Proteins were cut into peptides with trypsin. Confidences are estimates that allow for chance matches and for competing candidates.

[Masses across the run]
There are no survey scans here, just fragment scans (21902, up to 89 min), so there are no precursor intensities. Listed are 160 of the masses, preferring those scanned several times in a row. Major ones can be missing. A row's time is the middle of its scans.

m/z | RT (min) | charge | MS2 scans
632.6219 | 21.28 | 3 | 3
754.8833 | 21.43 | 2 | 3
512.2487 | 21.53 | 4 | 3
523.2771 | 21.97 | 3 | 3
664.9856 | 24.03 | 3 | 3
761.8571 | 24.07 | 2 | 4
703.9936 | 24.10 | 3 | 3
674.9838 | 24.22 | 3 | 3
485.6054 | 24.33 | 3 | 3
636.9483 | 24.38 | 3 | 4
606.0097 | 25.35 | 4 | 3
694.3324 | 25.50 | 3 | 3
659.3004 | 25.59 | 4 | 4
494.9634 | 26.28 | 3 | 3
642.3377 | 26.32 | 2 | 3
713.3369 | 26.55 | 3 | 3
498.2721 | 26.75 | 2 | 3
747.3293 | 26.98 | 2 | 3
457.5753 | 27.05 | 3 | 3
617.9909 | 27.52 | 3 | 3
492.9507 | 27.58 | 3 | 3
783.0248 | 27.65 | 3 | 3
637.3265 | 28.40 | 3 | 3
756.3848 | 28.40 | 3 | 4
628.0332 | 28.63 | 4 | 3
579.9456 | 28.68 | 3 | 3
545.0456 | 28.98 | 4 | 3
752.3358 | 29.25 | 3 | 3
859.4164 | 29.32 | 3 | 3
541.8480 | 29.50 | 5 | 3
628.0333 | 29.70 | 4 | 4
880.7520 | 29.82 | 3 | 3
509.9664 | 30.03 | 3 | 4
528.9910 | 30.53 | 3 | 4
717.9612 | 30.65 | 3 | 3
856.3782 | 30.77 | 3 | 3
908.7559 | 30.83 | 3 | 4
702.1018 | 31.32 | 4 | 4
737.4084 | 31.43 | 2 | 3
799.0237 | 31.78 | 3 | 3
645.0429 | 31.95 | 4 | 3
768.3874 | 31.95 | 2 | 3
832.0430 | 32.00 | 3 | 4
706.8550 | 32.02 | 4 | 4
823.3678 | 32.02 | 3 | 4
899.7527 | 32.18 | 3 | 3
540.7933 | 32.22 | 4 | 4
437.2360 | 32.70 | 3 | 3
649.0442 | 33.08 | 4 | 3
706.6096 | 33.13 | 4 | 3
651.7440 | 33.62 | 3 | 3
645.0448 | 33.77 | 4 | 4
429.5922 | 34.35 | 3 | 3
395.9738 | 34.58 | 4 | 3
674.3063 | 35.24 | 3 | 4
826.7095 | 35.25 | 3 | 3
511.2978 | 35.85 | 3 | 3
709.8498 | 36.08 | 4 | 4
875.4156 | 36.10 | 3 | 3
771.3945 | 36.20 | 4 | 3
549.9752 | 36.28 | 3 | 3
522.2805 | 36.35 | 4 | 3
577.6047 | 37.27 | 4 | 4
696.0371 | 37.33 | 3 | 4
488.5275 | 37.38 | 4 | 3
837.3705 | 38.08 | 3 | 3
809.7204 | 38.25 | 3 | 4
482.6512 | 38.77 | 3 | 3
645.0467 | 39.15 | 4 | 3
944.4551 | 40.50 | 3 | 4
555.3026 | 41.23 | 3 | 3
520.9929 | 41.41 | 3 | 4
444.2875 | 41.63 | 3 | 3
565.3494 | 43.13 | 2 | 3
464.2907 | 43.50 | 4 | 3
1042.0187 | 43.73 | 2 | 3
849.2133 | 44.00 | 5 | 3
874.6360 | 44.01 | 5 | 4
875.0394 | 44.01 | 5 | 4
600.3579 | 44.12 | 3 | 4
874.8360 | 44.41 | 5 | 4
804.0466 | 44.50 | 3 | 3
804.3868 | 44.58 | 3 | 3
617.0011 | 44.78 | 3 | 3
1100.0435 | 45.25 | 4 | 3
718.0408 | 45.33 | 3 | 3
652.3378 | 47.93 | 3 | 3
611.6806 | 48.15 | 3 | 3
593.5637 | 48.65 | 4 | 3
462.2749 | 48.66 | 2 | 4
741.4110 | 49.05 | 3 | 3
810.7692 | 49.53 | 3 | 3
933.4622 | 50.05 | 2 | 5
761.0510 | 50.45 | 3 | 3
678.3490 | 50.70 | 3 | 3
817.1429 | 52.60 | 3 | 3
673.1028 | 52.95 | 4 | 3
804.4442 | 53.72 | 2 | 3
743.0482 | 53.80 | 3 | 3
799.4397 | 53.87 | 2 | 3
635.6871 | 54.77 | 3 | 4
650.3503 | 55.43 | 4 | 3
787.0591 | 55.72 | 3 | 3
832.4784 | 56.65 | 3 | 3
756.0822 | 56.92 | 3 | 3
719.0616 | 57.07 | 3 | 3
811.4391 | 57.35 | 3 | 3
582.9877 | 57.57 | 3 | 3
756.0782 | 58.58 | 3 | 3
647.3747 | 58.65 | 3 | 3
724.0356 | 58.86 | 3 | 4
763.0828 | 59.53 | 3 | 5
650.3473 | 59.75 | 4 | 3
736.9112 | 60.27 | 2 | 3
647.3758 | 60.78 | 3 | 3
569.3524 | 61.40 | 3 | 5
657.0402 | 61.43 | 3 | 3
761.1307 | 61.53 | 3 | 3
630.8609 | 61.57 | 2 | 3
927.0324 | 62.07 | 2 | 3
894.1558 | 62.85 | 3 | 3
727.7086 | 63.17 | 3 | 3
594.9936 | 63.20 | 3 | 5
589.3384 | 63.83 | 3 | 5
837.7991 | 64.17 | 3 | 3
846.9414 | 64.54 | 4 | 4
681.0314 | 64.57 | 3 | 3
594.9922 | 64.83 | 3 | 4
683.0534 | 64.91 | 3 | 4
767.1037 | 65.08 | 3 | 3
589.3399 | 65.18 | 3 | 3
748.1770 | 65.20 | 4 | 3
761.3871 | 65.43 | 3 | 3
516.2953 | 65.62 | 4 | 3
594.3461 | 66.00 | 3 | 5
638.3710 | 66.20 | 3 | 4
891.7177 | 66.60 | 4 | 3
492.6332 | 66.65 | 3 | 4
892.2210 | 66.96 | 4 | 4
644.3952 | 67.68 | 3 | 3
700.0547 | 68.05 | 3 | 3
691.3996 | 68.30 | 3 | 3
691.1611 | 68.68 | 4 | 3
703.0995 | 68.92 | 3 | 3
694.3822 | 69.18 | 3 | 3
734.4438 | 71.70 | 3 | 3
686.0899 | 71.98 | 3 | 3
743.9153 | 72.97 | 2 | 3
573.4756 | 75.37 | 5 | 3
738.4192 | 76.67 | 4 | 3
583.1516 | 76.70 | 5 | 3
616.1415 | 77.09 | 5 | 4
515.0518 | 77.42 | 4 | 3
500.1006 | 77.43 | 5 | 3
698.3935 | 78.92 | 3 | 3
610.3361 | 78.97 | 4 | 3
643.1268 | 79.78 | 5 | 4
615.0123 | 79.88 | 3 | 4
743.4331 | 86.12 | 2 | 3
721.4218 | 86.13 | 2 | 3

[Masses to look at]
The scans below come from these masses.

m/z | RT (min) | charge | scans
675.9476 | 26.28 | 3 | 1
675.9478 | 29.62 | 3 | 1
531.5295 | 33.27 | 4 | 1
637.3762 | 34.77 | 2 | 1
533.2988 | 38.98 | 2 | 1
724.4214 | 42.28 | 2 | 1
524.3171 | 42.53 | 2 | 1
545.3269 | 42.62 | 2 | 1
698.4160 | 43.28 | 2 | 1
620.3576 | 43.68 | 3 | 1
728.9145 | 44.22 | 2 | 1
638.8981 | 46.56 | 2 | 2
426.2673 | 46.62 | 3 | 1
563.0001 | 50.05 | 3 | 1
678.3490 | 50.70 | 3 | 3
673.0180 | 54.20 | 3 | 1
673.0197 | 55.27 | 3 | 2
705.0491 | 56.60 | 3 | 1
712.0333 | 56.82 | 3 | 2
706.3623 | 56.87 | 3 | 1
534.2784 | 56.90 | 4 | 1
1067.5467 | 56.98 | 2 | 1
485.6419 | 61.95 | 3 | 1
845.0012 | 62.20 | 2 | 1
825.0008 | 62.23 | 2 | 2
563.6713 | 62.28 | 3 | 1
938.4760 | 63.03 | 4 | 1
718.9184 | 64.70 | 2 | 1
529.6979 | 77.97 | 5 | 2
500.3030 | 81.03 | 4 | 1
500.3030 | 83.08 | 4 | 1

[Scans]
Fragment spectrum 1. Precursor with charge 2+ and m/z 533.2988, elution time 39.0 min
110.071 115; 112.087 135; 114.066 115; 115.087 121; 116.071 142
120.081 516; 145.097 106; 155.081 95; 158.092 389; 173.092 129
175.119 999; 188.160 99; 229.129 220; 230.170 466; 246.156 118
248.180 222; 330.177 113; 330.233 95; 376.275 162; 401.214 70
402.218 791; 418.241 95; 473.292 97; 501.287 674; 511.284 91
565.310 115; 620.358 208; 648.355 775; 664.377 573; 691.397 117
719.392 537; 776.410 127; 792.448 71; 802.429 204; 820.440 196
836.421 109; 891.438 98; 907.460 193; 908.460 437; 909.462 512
Suggested sequence: (tmt)-GDVFATAR
Estimated probability: 99%
Ion assignments: imm. R-NH3 at 112.087; imm. F at 120.081; internal-AT-CO at 145.097; internal-AT-H2O at 155.081; y1-NH3 at 158.092; internal-AT at 173.092; y1 at 175.119; y2-NH3 at 229.129; intact tag at 230.170; y2 at 246.156; y3-NH3 at 330.177; y4-NH3 at 401.214; b2 at 402.218; y4 at 418.241; a3 at 473.292; b3 at 501.287; y5 at 565.310; a4 at 620.358; b4 at 648.355; y6 at 664.377; a5 at 691.397; b5 at 719.392; a6 at 792.448; b6-H2O at 802.429; b6 at 820.440

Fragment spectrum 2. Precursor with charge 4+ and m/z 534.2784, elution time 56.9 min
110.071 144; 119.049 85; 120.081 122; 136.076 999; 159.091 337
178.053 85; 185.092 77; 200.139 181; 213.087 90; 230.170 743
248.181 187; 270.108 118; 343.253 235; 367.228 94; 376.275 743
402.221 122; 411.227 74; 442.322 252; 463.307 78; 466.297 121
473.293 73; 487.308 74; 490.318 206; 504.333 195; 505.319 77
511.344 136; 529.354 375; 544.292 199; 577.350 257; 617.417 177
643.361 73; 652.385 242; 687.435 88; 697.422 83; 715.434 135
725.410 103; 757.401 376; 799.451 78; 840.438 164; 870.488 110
Suggested sequence: (tmt)-LVSWYDNETGYSNK(tmt)
Estimated probability: 99%
Ion assignments: imm. Y at 136.076; imm. W at 159.091; intact tag at 230.170; b1 at 343.253; y1 at 376.275; b2 at 442.322; y2-NH3 at 473.293; y2 at 490.318; b3-H2O at 511.344; b3 at 529.354; y3 at 577.350; a4 at 687.435; b4-H2O at 697.422; b4 at 715.434
Likely interfering peptide: (tmt)-ANEVNLLLQK(tmt) (3+), giving y2 at 504.333; b3 at 544.292; y3 at 617.417; b4 at 643.361; b5 at 757.401; b6 at 870.488

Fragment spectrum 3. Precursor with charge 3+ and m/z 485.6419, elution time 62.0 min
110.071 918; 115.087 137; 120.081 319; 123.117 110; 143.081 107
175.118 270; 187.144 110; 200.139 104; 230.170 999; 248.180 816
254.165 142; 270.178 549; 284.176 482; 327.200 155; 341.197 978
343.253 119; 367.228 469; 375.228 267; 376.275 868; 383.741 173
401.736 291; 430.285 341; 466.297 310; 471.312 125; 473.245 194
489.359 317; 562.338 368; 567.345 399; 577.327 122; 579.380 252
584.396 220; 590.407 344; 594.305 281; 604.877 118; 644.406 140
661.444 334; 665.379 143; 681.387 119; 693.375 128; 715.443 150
Suggested sequence: (tmt)-LSHNIATLK(tmt)
Estimated probability: 99%
Ion assignments: imm. H at 110.071; intact tag at 230.170; b3++ at 284.176; b4++ at 341.197; b1 at 343.253; y1 at 376.275; b2 at 430.285; y2 at 489.359; b3 at 567.345; y3 at 590.407; y4 at 661.444; b4 at 681.387

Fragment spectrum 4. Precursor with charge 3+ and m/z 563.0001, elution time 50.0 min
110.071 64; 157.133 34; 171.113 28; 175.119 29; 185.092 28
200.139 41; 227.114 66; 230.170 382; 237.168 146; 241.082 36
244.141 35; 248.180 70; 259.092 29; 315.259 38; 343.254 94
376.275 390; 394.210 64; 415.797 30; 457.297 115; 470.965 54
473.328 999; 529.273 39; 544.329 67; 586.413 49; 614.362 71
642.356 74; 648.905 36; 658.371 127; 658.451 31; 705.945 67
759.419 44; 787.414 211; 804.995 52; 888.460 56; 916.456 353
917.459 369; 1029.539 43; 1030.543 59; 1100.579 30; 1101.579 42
Suggested sequence: (tmt)-INSNEELALPK(tmt) isolated at M+1
Estimated probability: 99%
Ion assignments: intact tag at 230.170; y2++ at 237.168; internal-EE-H2O at 241.082; internal-EE at 259.092; a1 at 315.259; b1 at 343.254; y1 at 376.275; b2 at 457.297; y2 at 473.328; b3 at 544.329; y3 at 586.413; b4 at 658.371; a5 at 759.419; b5 at 787.414; a6 at 888.460; b6 at 916.456; b6 13C at 917.459; b7 at 1029.539; b7 13C at 1030.543; b8 at 1100.579; b8 13C at 1101.579

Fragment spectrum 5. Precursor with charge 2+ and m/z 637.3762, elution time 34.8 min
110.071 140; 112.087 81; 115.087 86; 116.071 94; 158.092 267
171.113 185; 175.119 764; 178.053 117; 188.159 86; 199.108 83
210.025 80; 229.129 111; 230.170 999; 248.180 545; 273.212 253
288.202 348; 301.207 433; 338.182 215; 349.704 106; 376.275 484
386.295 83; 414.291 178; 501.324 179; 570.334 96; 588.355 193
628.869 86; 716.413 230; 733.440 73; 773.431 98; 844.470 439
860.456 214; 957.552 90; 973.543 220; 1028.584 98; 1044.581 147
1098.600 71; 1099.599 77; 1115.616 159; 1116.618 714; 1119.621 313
Suggested sequence: (tmt)-ALSSQQLAAR
Estimated probability: 99%
Ion assignments: imm. R-NH3 at 112.087; y1-NH3 at 158.092; y1 at 175.119; y2-NH3 at 229.129; intact tag at 230.170; a1 at 273.212; b1 at 301.207; a2 at 386.295; b2 at 414.291; b3 at 501.324; b4 at 588.355; b5 at 716.413; y7 at 773.431; b6 at 844.470; y8 at 860.456; b7 at 957.552; y9 at 973.543; b8 at 1028.584

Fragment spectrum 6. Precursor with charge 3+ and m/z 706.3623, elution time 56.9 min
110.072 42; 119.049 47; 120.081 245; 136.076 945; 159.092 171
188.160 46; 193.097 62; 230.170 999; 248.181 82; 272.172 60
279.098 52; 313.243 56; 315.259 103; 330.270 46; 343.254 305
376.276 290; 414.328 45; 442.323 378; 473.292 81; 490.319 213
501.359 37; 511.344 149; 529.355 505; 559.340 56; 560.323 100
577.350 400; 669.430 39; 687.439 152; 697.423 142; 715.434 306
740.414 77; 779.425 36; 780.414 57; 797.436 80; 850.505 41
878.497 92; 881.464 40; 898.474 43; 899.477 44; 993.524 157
Suggested sequence: no reliable match

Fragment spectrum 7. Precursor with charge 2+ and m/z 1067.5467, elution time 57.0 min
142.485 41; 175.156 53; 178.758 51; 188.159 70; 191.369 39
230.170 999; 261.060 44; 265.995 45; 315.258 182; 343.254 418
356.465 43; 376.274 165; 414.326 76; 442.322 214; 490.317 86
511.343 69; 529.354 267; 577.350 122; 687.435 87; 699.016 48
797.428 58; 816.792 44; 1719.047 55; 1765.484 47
The same neutral mass as scan 2, in a different charge state and at about the same time. Recurring here: scan 2's b1, b2, b3, y1, y2 and y3.
Suggested sequence: (tmt)-LVSWYDNETGYSNK(tmt)
Estimated probability: 99%
Ion assignments: intact tag at 230.170; a1 at 315.258; b1 at 343.254; y1 at 376.274; a2 at 414.326; b2 at 442.322; y2 at 490.317; b3-H2O at 511.343; b3 at 529.354; y3 at 577.350; y5 at 797.428

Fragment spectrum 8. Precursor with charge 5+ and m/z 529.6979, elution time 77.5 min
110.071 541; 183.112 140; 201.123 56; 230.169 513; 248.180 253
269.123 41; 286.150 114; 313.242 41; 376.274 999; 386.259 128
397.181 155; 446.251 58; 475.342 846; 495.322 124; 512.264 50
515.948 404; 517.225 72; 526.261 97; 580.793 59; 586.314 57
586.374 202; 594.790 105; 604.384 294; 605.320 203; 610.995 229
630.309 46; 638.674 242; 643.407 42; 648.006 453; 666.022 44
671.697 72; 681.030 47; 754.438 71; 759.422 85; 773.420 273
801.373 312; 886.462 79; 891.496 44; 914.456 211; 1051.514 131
Suggested sequence: no confident match

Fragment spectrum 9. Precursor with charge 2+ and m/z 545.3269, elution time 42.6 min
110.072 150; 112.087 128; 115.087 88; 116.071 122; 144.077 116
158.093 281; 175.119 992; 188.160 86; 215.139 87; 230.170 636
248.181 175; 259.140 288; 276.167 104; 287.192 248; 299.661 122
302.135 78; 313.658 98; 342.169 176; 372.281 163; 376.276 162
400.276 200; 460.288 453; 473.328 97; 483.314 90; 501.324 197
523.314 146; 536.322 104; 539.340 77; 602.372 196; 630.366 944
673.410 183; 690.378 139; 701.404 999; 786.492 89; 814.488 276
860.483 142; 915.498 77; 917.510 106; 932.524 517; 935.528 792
Suggested sequence: (tmt)-GLTEALTR
Estimated probability: 99%
Ion assignments: imm. R-NH3 at 112.087; y1-NH3 at 158.093; y1 at 175.119; internal-LT at 215.139; intact tag at 230.170; y2-NH3 at 259.140; y2 at 276.167; b1 at 287.192; internal-TEA at 302.135; a2 at 372.281; b2 at 400.276; y4 at 460.288; a3 at 473.328; b3-H2O at 483.314; b3 at 501.324; parent-H2O++ at 536.322; a4 at 602.372; b4 at 630.366; a5 at 673.410; y6 at 690.378; b5 at 701.404; a6 at 786.492; b6 at 814.488

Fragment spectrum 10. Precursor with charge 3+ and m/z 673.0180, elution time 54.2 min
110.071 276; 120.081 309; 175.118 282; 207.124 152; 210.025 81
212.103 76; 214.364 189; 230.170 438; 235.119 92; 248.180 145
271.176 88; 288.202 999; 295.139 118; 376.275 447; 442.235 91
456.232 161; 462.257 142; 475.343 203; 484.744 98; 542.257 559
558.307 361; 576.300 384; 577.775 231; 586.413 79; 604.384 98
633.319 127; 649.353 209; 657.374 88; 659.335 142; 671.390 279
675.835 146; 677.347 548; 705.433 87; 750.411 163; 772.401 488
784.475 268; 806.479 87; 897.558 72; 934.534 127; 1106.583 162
Suggested sequence: (tmt)-TMNTPHGDAITVFDLR
Estimated probability: 99%
Ion assignments: imm. H at 110.071; imm. F at 120.081; y1 at 175.118; internal-PH-CO at 207.124; intact tag at 230.170; internal-PH at 235.119; y2-NH3 at 271.176; y2 at 288.202; b6++ at 456.232; b2 at 462.257; b7++ at 484.744; b8++ at 542.257; b3 at 576.300; b9++ at 577.775; a4 at 649.353; b4-H2O at 659.335; b11-H2O++ at 675.835; b4 at 677.347; y6 at 750.411; y8 at 934.534; y10 at 1106.583

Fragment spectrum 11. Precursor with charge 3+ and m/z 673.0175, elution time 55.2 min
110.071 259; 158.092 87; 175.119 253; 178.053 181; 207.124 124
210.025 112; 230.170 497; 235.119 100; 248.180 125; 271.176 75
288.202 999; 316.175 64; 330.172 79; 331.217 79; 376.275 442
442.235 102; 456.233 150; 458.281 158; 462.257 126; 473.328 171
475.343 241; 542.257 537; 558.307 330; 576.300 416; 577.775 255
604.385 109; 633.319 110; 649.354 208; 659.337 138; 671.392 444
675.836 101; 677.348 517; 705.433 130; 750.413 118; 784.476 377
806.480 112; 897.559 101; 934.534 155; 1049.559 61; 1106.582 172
The same precursor as scan 10. Recurring here: that scan's b6++, b8++, b9++, y1, y2, y6, y8 and y10.
Suggested sequence: (tmt)-TMNTPHGDAITVFDLR
Estimated probability: 99%
Ion assignments: imm. H at 110.071; y1-NH3 at 158.092; y1 at 175.119; internal-PH-CO at 207.124; intact tag at 230.170; internal-PH at 235.119; y2-NH3 at 271.176; y2 at 288.202; b1 at 331.217; b6++ at 456.233; b2 at 462.257; b8++ at 542.257; b3 at 576.300; b9++ at 577.775; a4 at 649.354; b4-H2O at 659.337; b11-H2O++ at 675.836; b4 at 677.348; y6 at 750.413; y8 at 934.534; y9 at 1049.559; y10 at 1106.582
Likely interfering peptide: (tmt)-NVDIILNAQTTEVK(tmt) (3+), giving y1 at 376.275; y2 at 475.343; b3 at 558.307; y3 at 604.385; b4 at 671.392; y4 at 705.433; b5 at 784.476; y5 at 806.480; b6 at 897.559

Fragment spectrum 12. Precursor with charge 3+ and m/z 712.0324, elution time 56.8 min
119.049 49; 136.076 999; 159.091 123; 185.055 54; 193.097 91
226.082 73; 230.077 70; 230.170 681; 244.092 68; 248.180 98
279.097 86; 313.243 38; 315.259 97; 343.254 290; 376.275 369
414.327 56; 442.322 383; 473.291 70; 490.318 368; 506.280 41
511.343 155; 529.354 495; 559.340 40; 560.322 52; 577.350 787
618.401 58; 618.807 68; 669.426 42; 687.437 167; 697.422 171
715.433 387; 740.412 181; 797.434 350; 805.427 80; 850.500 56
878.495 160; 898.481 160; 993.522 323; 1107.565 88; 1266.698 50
Same neutral mass as scan 7, at another charge and at about the same time. Shared peaks include that scan's b1, b2, b3, y1, y2, y3 and y5.
Suggested sequence: (tmt)-LVSWYDNETGYSNK(tmt)
Estimated probability: 99%
Ion assignments: imm. Y at 136.076; imm. W at 159.091; internal-NE-H2O at 226.082; internal-DN at 230.077; intact tag at 230.170; internal-NE at 244.092; internal-YD at 279.097; a1 at 315.259; b1 at 343.254; y1 at 376.275; a2 at 414.327; b2 at 442.322; y2-NH3 at 473.291; y2 at 490.318; b3-H2O at 511.343; b3 at 529.354; y3-H2O at 559.340; y3-NH3 at 560.322; y3 at 577.350; a4 at 687.437; b4-H2O at 697.422; b4 at 715.433; y4 at 740.412; y5 at 797.434; a5 at 850.500; b5 at 878.495; y6 at 898.481; b6 at 993.522; b7 at 1107.565

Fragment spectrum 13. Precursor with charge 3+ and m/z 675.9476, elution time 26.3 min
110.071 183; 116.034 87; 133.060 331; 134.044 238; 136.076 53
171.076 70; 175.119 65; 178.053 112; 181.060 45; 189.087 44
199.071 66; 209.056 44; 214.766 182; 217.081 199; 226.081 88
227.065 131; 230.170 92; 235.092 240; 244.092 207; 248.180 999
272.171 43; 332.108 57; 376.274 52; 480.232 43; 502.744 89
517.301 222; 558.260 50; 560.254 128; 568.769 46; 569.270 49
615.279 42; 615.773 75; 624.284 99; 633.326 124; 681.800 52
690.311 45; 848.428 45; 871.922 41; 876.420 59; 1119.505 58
Suggested sequence: (tmt)-DQGGYTMHQDQEGDTD
Estimated probability: 75%
Ion assignments: imm. H at 110.071; y1-H2O at 116.034; y1 at 134.044; imm. Y at 136.076; y2-H2O at 217.081; intact tag at 230.170; y2 at 235.092; y3-H2O at 332.108; b8++ at 560.254; b9-H2O++ at 615.279; b9-NH3++ at 615.773; b9++ at 624.284; b10++ at 681.800; b8 at 1119.505

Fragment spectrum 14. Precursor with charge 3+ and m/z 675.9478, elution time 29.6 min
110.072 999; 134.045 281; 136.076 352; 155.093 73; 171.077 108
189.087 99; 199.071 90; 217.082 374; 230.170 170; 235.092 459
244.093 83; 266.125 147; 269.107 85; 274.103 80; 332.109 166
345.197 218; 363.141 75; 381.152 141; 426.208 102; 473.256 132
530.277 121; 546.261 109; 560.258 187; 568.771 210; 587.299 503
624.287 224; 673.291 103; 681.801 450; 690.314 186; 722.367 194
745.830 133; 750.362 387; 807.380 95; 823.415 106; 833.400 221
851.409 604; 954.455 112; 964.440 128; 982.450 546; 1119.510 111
Suggested sequence: (tmt)-DQGGYTMHQDQEGDTD
Estimated probability: 99%
Ion assignments: imm. H at 110.072; y1 at 134.045; imm. Y at 136.076; y2-H2O at 217.082; intact tag at 230.170; y2 at 235.092; internal-QD at 244.093; internal-HQ at 266.125; internal-MH at 269.107; internal-GDT at 274.103; y3-H2O at 332.109; b1 at 345.197; internal-HQD at 381.152; b2 at 473.256; b3 at 530.277; b8++ at 560.258; b4 at 587.299; b9++ at 624.287; b10-NH3++ at 673.291; b10++ at 681.801; a5 at 722.367; b11++ at 745.830; b5 at 750.362; a6 at 823.415; b6-H2O at 833.400; b6 at 851.409; a7 at 954.455; b7-H2O at 964.440; b7 at 982.450; b8 at 1119.510

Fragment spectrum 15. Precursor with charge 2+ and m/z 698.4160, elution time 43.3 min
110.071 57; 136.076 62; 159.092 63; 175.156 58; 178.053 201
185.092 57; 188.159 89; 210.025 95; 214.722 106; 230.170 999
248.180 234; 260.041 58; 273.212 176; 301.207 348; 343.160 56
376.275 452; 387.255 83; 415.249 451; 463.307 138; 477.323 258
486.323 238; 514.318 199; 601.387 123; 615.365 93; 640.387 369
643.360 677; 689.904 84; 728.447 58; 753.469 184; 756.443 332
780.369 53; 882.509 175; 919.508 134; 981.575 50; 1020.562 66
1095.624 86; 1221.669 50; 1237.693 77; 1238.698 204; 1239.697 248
Suggested sequence: (tmt)-ANVEIYTK(tmt)
Estimated probability: 99%
Ion assignments: imm. Y at 136.076; intact tag at 230.170; a1 at 273.212; b1 at 301.207; internal-NVE at 343.160; y1 at 376.275; a2 at 387.255; b2 at 415.249; y2 at 477.323; a3 at 486.323; b3 at 514.318; a4 at 615.365; y3 at 640.387; b4 at 643.360; parent-NH3++ at 689.904; a5 at 728.447; y4 at 753.469; b5 at 756.443; y5 at 882.509; b6 at 919.508; y6 at 981.575; b7 at 1020.562; y7 at 1095.624

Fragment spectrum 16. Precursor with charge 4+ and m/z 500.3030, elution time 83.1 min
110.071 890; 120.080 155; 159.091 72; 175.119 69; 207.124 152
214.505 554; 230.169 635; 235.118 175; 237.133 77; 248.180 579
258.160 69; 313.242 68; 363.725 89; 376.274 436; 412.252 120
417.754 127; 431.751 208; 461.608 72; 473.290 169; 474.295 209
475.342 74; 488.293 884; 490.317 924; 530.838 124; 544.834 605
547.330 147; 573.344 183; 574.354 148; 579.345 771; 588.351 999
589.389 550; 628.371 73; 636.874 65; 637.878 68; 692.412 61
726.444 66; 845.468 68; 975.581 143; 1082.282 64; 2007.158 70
Suggested sequence: (tmt)-ERFTVLISPHVNK(tmt)
Estimated probability: 99%
Ion assignments: imm. H at 110.071; imm. F at 120.080; internal-PH-CO at 207.124; intact tag at 230.169; internal-PH at 235.118; internal-HV at 237.133; b2++ at 258.160; y4++ at 363.725; y1 at 376.274; y5++ at 412.252; b5++ at 431.751; y2-NH3 at 473.290; b6++ at 488.293; y2 at 490.317; b7++ at 544.834; y12+++ at 547.330; b8-H2O++ at 579.345; b8++ at 588.351; y3 at 589.389; b9++ at 636.874; y4 at 726.444; b5-NH3 at 845.468; b6 at 975.581

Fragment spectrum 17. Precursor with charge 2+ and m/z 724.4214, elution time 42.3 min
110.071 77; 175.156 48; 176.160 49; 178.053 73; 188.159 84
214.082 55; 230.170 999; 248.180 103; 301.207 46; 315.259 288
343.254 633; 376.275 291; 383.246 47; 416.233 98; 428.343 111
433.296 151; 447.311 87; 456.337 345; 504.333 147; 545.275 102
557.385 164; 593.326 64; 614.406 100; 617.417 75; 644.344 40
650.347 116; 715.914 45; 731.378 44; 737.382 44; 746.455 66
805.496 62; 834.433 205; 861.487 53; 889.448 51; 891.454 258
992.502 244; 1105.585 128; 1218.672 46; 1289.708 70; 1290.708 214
Suggested sequence: (tmt)-LITGPSGC(cam)GK(tmt)
Estimated probability: 99%
Ion assignments: intact tag at 230.170; a1 at 315.259; b1 at 343.254; y1 at 376.275; a2 at 428.343; y2 at 433.296; b2 at 456.337; b3 at 557.385; y3 at 593.326; b4 at 614.406; y4 at 650.347; y5 at 737.382; y6 at 834.433; y7 at 891.454; y8 at 992.502; y9 at 1105.585

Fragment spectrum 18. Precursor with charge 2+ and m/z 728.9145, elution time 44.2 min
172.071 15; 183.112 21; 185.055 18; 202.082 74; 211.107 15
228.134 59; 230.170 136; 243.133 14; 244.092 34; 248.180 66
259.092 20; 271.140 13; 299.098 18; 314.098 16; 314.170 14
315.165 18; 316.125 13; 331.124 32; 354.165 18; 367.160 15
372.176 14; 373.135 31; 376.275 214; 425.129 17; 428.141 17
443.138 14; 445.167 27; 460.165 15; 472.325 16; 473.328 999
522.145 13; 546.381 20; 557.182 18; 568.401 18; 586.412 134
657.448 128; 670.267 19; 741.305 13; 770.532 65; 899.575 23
Suggested sequence: INSNEELALPK(tmt)
Estimated probability: 99%
Ion assignments: internal-NS at 202.082; b2-NH3 at 211.107; b2 at 228.134; intact tag at 230.170; internal-EL at 243.133; internal-NE at 244.092; internal-EE at 259.092; internal-ELA at 314.170; b3 at 315.165; internal-NSN at 316.125; internal-SNE at 331.124; internal-EEL-H2O at 354.165; internal-EEL at 372.176; internal-NEE at 373.135; y1 at 376.275; internal-NSNE at 445.167; internal-SNEE at 460.165; y2 at 473.328; y3-H2O at 568.401; y3 at 586.412; y4 at 657.448; b6-NH3 at 670.267; y5 at 770.532; y6 at 899.575

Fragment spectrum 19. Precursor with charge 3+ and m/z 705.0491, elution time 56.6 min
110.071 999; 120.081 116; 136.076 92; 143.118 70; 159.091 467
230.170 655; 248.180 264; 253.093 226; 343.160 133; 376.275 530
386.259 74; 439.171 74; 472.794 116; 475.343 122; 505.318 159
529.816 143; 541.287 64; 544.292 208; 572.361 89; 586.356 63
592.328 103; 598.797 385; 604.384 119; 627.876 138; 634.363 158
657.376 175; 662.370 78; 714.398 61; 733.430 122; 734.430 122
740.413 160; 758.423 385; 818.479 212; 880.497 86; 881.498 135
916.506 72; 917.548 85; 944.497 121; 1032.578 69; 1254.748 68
Suggested sequence: (tmt)-ANELTWHDVLAEEK(tmt)
Estimated probability: 99%
Ion assignments: imm. H at 110.071; imm. W at 159.091; intact tag at 230.170; internal-HD at 253.093; y1 at 376.275; internal-WHD at 439.171; y2 at 505.318; b7++ at 541.287; b3 at 544.292; b8++ at 598.797; y3 at 634.363; b4 at 657.376; b5-H2O at 740.413; b5 at 758.423; y5 at 818.479; a6 at 916.506; y6 at 917.548; b6 at 944.497; y7 at 1032.578

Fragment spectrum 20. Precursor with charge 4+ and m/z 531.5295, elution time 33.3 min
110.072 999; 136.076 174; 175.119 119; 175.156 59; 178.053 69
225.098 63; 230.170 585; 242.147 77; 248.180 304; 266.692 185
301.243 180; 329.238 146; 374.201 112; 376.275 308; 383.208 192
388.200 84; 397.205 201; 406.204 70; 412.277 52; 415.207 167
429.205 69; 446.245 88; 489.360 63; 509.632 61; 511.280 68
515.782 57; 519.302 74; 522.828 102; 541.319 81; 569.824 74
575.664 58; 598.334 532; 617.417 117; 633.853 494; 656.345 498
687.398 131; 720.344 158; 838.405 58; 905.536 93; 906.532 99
Suggested sequence: (tmt)-VM(ox)EDHAGTYGLGDRK(tmt)
Estimated probability: 99%
Ion assignments: imm. H at 110.072; imm. Y at 136.076; intact tag at 230.170; y2++ at 266.692; a1 at 301.243; b1 at 329.238; y1 at 376.275; b2-CH4SO at 412.277; b5++ at 429.205; y7++ at 519.302; b3-CH4SO at 541.319; y8++ at 569.824; y9++ at 598.334; y10++ at 633.853; b4-CH4SO at 656.345; y4-NH3 at 687.398; b4 at 720.344

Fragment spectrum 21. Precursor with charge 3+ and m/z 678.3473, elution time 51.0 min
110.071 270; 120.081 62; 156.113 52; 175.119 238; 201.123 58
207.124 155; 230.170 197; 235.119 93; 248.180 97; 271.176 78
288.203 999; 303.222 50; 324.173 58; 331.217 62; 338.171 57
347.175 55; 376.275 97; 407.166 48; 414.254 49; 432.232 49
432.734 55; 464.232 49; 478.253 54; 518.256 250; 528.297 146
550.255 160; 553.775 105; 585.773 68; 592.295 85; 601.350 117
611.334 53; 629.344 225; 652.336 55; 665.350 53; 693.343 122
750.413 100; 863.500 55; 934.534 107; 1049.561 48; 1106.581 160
Against scan 10, the neutral mass is about 15.99 Da heavier. The peaks in common include scan 10's y1, y2, y6, y8 and y10. Moved by the same mass, divided by the ion's charge: that scan's b2 to 478.253, b3 to 592.295, b4 to 693.343, b6++ to 464.232, b8++ to 550.255.
Suggested sequence: (tmt)-TM(ox)NTPHGDAITVFDLR
Estimated probability: 99%
Ion assignments: imm. H at 110.071; imm. F at 120.081; y1 at 175.119; internal-TV at 201.123; internal-PH-CO at 207.124; intact tag at 230.170; internal-PH at 235.119; y2-NH3 at 271.176; y2 at 288.203; a1 at 303.222; b1 at 331.217; internal-PHGD at 407.166; b2-CH4SO at 414.254; b6++ at 464.232; b2 at 478.253; b3-CH4SO at 528.297; b8++ at 550.255; b9++ at 585.773; b3 at 592.295; b4-CH4SO at 629.344; a4 at 665.350; b4 at 693.343; y6 at 750.413; y7 at 863.500; y8 at 934.534; y9 at 1049.561; y10 at 1106.581

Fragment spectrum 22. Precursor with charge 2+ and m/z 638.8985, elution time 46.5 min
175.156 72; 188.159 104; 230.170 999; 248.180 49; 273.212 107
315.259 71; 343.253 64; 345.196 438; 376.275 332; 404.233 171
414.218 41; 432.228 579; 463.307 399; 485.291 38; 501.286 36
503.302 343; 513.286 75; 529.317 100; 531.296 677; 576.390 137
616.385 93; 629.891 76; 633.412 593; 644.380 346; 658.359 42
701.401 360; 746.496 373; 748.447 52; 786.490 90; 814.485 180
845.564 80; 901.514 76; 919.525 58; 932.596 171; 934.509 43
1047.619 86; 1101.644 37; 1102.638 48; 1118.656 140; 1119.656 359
Suggested sequence: (tmt)-DSVIGLSK(tmt)
Estimated probability: 99%
Ion assignments: intact tag at 230.170; b1 at 345.196; y1 at 376.275; a2 at 404.233; b2-H2O at 414.218; b2 at 432.228; y2 at 463.307; a3 at 503.302; b3-H2O at 513.286; b3 at 531.296; y3 at 576.390; y4-NH3 at 616.385; parent-H2O++ at 629.891; y4 at 633.412; b4 at 644.380; b5 at 701.401; y5 at 746.496; a6 at 786.490; b6 at 814.485; y6 at 845.564; b7 at 901.514; y7 at 932.596

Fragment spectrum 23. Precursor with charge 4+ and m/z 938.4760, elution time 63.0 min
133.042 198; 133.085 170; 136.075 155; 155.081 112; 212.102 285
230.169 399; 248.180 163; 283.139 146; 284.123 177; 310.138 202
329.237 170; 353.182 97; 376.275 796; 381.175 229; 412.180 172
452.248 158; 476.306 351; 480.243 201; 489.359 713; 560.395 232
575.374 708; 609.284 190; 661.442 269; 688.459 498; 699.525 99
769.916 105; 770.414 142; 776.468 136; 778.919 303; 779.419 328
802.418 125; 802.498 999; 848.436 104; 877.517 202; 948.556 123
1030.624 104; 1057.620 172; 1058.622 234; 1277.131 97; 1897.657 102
Suggested sequence: (tmt)-VFVINPGTPNAEC(cam)GVSYC(cam)PPDAVEATDTALK(tmt)
Estimated probability: 90%
Ion assignments: imm. C(cam) at 133.042; imm. Y at 136.075; internal-PG at 155.081; internal-NP at 212.102; intact tag at 230.169; internal-PNA at 283.139; internal-PDA at 284.123; internal-PPD at 310.138; b1 at 329.237; internal-PGTP at 353.182; y1 at 376.275; internal-PPDA at 381.175; internal-PNAE at 412.180; b2 at 476.306; internal-PPDAV at 480.243; y2 at 489.359; y3 at 560.395; b3 at 575.374; internal-PPDAVE at 609.284; y4 at 661.442; b4 at 688.459; y13-H2O++ at 769.916; y13-NH3++ at 770.414; y5 at 776.468; y13++ at 778.919; y13++ 13C at 779.419; b5 at 802.498; y6 at 877.517; y7 at 948.556; b8 at 1057.620

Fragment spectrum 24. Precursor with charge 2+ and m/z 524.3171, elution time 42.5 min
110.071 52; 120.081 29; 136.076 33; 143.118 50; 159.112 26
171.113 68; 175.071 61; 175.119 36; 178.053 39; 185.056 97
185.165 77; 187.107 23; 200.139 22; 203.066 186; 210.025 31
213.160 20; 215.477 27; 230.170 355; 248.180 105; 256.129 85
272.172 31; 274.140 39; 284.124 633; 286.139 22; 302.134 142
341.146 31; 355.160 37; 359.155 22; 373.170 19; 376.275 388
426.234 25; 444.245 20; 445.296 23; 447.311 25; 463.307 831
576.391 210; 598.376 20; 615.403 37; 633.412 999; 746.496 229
Against scan 22, this peptide measures about 229.16 Da lighter. The peaks in common include scan 22's y1, y2, y3, y4 and y5. Shifted by that mass: scan 22's b2 to 203.066, b3 to 302.134.
Suggested sequence: DSVIGLSK(tmt)
Estimated probability: 99%
Ion assignments: internal-IG-CO at 143.118; internal-SV-CO at 159.112; internal-IG at 171.113; a2 at 175.071; b2-H2O at 185.056; internal-VI-CO at 185.165; internal-SV at 187.107; b2 at 203.066; internal-VI at 213.160; intact tag at 230.170; a3 at 274.140; b3-H2O at 284.124; b3 at 302.134; y1 at 376.275; y2-H2O at 445.296; y2 at 463.307; y3 at 576.391; y4-H2O at 615.403; y4 at 633.412; y5 at 746.496

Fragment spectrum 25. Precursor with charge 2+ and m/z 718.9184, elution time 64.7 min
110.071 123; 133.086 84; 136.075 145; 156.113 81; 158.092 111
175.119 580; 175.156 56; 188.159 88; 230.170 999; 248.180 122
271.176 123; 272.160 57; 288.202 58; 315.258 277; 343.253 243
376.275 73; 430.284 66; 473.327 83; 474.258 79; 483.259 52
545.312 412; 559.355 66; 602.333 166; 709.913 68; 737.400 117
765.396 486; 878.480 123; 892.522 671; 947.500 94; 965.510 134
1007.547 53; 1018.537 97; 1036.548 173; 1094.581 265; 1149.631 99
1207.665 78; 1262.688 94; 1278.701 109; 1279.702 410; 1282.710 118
Suggested sequence: (tmt)-ISDGYISALLR
Estimated probability: 99%
Ion assignments: imm. Y at 136.075; y1-NH3 at 158.092; y1 at 175.119; intact tag at 230.170; y2-NH3 at 271.176; internal-ISA at 272.160; y2 at 288.202; a1 at 315.258; b1 at 343.253; b2 at 430.284; b3 at 545.312; y5 at 559.355; b4 at 602.333; parent-H2O++ at 709.913; a5 at 737.400; b5 at 765.396; b6 at 878.480; y8 at 892.522; b7-H2O at 947.500; b7 at 965.510; y9 at 1007.547; b8-H2O at 1018.537; b8 at 1036.548; y10 at 1094.581; b9 at 1149.631

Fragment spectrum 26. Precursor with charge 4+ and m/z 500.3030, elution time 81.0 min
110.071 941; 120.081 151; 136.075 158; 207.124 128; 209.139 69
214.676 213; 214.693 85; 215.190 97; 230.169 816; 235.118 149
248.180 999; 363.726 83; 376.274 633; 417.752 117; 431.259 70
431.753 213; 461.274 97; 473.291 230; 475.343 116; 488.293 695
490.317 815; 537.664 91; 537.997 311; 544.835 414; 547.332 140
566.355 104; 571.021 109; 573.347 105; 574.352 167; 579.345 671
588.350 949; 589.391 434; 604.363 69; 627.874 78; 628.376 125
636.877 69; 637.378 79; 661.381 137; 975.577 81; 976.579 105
The same precursor as scan 16, but 2 min earlier. Shared peaks include scan 16's b7++, b8++, b9++, y1, y2, y3, y4++ and y12+++.
Suggested sequence: (tmt)-ERFTVLISPHVNK(tmt)
Estimated probability: 99%
Ion assignments: imm. H at 110.071; imm. F at 120.081; internal-PH-CO at 207.124; intact tag at 230.169; internal-PH at 235.118; y4++ at 363.726; y1 at 376.274; b5++ at 431.753; internal-FTVL at 461.274; y2-NH3 at 473.291; b6++ at 488.293; y2 at 490.317; b7++ at 544.835; y12+++ at 547.332; b8-H2O++ at 579.345; b8++ at 588.350; y3 at 589.391; b9-H2O++ at 627.874; b9++ at 636.877; b9++ 13C at 637.378; b6 at 975.577

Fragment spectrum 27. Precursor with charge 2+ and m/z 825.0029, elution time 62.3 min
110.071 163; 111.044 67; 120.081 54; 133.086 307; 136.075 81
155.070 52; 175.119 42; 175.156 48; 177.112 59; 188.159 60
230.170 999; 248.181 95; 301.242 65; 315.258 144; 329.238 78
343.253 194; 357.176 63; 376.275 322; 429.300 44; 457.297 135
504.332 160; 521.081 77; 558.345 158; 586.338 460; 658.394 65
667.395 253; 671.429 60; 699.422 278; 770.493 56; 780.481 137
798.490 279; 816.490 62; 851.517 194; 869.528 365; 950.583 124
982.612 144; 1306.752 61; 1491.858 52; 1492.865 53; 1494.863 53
Suggested sequence: (tmt)-LNEIVAIYQK(tmt)
Estimated probability: 99%
Ion assignments: imm. Y at 136.075; intact tag at 230.170; a1 at 315.258; b1 at 343.253; internal-NEI at 357.176; y1 at 376.275; a2 at 429.300; b2 at 457.297; y2 at 504.332; a3 at 558.345; b3 at 586.338; y3 at 667.395; a4 at 671.429; b4 at 699.422; a5 at 770.493; y4 at 780.481; b5 at 798.490; parent-NH3++ at 816.490; y5 at 851.517; b6 at 869.528; y6 at 950.583; b7 at 982.612; y9 at 1306.752

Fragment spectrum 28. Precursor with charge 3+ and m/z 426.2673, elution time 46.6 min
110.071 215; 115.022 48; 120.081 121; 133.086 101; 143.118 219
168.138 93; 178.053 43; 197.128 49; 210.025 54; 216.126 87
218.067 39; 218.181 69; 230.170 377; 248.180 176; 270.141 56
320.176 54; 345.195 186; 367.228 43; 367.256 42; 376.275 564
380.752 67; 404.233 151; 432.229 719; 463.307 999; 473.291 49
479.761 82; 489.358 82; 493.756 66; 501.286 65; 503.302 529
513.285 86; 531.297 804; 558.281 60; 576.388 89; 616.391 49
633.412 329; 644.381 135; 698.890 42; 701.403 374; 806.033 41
Same neutral mass as scan 22, at another charge and at about the same time. The peaks in common include that scan's b2, b3, b4, b5, y1, y2, y3 and y4.
Suggested sequence: (tmt)-DSVIGLSK(tmt)
Estimated probability: 99%
Ion assignments: intact tag at 230.170; b1 at 345.195; y1 at 376.275; a2 at 404.233; b2 at 432.229; y2 at 463.307; a3 at 503.302; b3-H2O at 513.285; b3 at 531.297; y3 at 576.388; y4-NH3 at 616.391; y4 at 633.412; b4 at 644.381; b5 at 701.403

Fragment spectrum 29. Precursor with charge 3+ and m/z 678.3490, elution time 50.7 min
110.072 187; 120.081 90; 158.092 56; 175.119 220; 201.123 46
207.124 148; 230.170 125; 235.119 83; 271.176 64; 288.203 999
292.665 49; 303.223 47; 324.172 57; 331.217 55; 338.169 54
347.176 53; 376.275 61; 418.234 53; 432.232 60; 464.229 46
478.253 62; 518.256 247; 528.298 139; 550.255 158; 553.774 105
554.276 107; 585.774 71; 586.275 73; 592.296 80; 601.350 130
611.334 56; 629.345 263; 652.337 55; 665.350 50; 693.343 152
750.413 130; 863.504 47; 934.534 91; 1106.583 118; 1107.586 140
Same precursor as scan 21 and at about the same time. Recurring here: scan 21's b8++, b9++, y1, y2, y6, y7, y8 and y10.
Suggested sequence: (tmt)-TM(ox)NTPHGDAITVFDLR
Estimated probability: 99%
Ion assignments: imm. H at 110.072; imm. F at 120.081; y1-NH3 at 158.092; y1 at 175.119; internal-TV at 201.123; internal-PH-CO at 207.124; intact tag at 230.170; internal-PH at 235.119; y2-NH3 at 271.176; y2 at 288.203; a1 at 303.223; b1 at 331.217; b6++ at 464.229; b2 at 478.253; b3-CH4SO at 528.298; b8++ at 550.255; b9++ at 585.774; b9++ 13C at 586.275; b3 at 592.296; b4-CH4SO at 629.345; a4 at 665.350; b4 at 693.343; y6 at 750.413; y7 at 863.504; y8 at 934.534; y10 at 1106.583; y10 13C at 1107.586

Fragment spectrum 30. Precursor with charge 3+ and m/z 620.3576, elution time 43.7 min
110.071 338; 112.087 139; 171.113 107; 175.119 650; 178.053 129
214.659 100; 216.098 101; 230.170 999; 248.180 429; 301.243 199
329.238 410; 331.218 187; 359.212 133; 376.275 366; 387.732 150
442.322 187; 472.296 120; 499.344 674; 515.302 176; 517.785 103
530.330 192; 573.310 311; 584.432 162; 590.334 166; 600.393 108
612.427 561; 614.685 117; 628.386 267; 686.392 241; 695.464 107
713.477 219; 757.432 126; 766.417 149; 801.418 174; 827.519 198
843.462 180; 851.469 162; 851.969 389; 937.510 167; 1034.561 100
Suggested sequence: (tmt)-VIGITNEEAISTARR
Estimated probability: 95%
Ion assignments: imm. R-NH3 at 112.087; internal-IG at 171.113; y1 at 175.119; internal-TN at 216.098; intact tag at 230.170; a1 at 301.243; b1 at 329.238; y2 at 331.218; y7++ at 387.732; b2 at 442.322; b3 at 499.344; y5-NH3 at 573.310; a4 at 584.432; y5 at 590.334; b4 at 612.427; parent-NH3+++ at 614.685; y6-NH3 at 686.392; b5-H2O at 695.464; b5 at 713.477; y7-NH3 at 757.432; b6 at 827.519

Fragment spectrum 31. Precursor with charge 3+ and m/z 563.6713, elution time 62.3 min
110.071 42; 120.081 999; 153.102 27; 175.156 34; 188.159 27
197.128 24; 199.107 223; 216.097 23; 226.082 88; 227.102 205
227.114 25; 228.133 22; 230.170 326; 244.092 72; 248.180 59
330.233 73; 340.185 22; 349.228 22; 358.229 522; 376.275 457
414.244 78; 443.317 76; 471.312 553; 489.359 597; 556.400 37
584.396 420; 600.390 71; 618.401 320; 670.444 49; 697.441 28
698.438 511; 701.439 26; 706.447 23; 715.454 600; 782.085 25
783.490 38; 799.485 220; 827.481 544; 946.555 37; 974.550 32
Suggested sequence: (tmt)-QLLNEFPELK(tmt)
Estimated probability: 99%
Ion assignments: imm. F at 120.081; internal-PE-CO at 199.107; internal-NE-CO at 216.097; internal-NE-H2O at 226.082; internal-PE at 227.102; internal-LN at 228.133; intact tag at 230.170; internal-NE at 244.092; a1 at 330.233; internal-PEL at 340.185; y4-H2O++ at 349.228; b1 at 358.229; y1 at 376.275; a2 at 443.317; b2 at 471.312; y2 at 489.359; a3 at 556.400; b3 at 584.396; y3-H2O at 600.390; y3 at 618.401; a4 at 670.444; y4-H2O at 697.441; b4 at 698.438; y4 at 715.454; a5 at 799.485; b5 at 827.481; a6 at 946.555; b6 at 974.550

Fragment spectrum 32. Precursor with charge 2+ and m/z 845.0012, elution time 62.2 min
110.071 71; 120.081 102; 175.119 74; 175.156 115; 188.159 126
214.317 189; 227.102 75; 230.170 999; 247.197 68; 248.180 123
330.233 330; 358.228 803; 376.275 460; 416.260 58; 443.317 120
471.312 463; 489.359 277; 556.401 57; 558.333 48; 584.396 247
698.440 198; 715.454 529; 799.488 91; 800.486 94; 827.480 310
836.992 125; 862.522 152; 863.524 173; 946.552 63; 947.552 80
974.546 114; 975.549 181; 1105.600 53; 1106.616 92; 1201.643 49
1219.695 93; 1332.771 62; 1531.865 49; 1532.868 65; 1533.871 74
The same neutral mass as scan 31, at another charge and at about the same time. Recurring here: scan 31's b2, b3, b4, b5, b6, y1, y2 and y4.
Suggested sequence: (tmt)-QLLNEFPELK(tmt)
Estimated probability: 99%
Ion assignments: imm. F at 120.081; internal-PE at 227.102; intact tag at 230.170; a1 at 330.233; b1 at 358.228; y1 at 376.275; a2 at 443.317; b2 at 471.312; y2 at 489.359; a3 at 556.401; b3 at 584.396; b4 at 698.440; y4 at 715.454; a5 at 799.488; a5 13C at 800.486; b5 at 827.480; y5 at 862.522; a6 at 946.552; b6 at 974.546; y7 at 1105.600

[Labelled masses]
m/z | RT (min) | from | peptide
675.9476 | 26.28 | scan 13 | (tmt)-DQGGYTMHQDQEGDTD (uncertain)
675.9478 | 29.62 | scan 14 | (tmt)-DQGGYTMHQDQEGDTD
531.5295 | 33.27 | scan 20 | (tmt)-VM(ox)EDHAGTYGLGDRK(tmt)
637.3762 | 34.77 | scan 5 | (tmt)-ALSSQQLAAR
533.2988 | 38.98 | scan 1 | (tmt)-GDVFATAR
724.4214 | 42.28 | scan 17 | (tmt)-LITGPSGC(cam)GK(tmt)
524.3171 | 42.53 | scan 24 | DSVIGLSK(tmt)
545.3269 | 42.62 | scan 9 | (tmt)-GLTEALTR
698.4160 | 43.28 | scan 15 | (tmt)-ANVEIYTK(tmt)
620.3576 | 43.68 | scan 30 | (tmt)-VIGITNEEAISTARR
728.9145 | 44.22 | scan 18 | INSNEELALPK(tmt)
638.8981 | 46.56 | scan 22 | (tmt)-DSVIGLSK(tmt)
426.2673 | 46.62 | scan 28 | (tmt)-DSVIGLSK(tmt)
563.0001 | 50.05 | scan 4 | (tmt)-INSNEELALPK(tmt) isolated at M+1
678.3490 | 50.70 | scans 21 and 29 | (tmt)-TM(ox)NTPHGDAITVFDLR
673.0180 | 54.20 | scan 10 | (tmt)-TMNTPHGDAITVFDLR
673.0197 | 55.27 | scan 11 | (tmt)-TMNTPHGDAITVFDLR
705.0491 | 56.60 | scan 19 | (tmt)-ANELTWHDVLAEEK(tmt)
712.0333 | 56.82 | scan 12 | (tmt)-LVSWYDNETGYSNK(tmt)
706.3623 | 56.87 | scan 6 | unknown
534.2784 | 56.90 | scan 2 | (tmt)-LVSWYDNETGYSNK(tmt)
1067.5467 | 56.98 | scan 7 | (tmt)-LVSWYDNETGYSNK(tmt)
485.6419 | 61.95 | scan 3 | (tmt)-LSHNIATLK(tmt)
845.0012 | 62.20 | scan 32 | (tmt)-QLLNEFPELK(tmt)
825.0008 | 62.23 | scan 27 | (tmt)-LNEIVAIYQK(tmt)
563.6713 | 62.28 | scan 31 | (tmt)-QLLNEFPELK(tmt)
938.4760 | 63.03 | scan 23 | (tmt)-VFVINPGTPNAEC(cam)GVSYC(cam)PPDAVEATDTALK(tmt)
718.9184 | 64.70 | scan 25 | (tmt)-ISDGYISALLR
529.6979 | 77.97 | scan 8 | unknown
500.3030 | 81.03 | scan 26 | (tmt)-ERFTVLISPHVNK(tmt)
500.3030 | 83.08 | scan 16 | (tmt)-ERFTVLISPHVNK(tmt)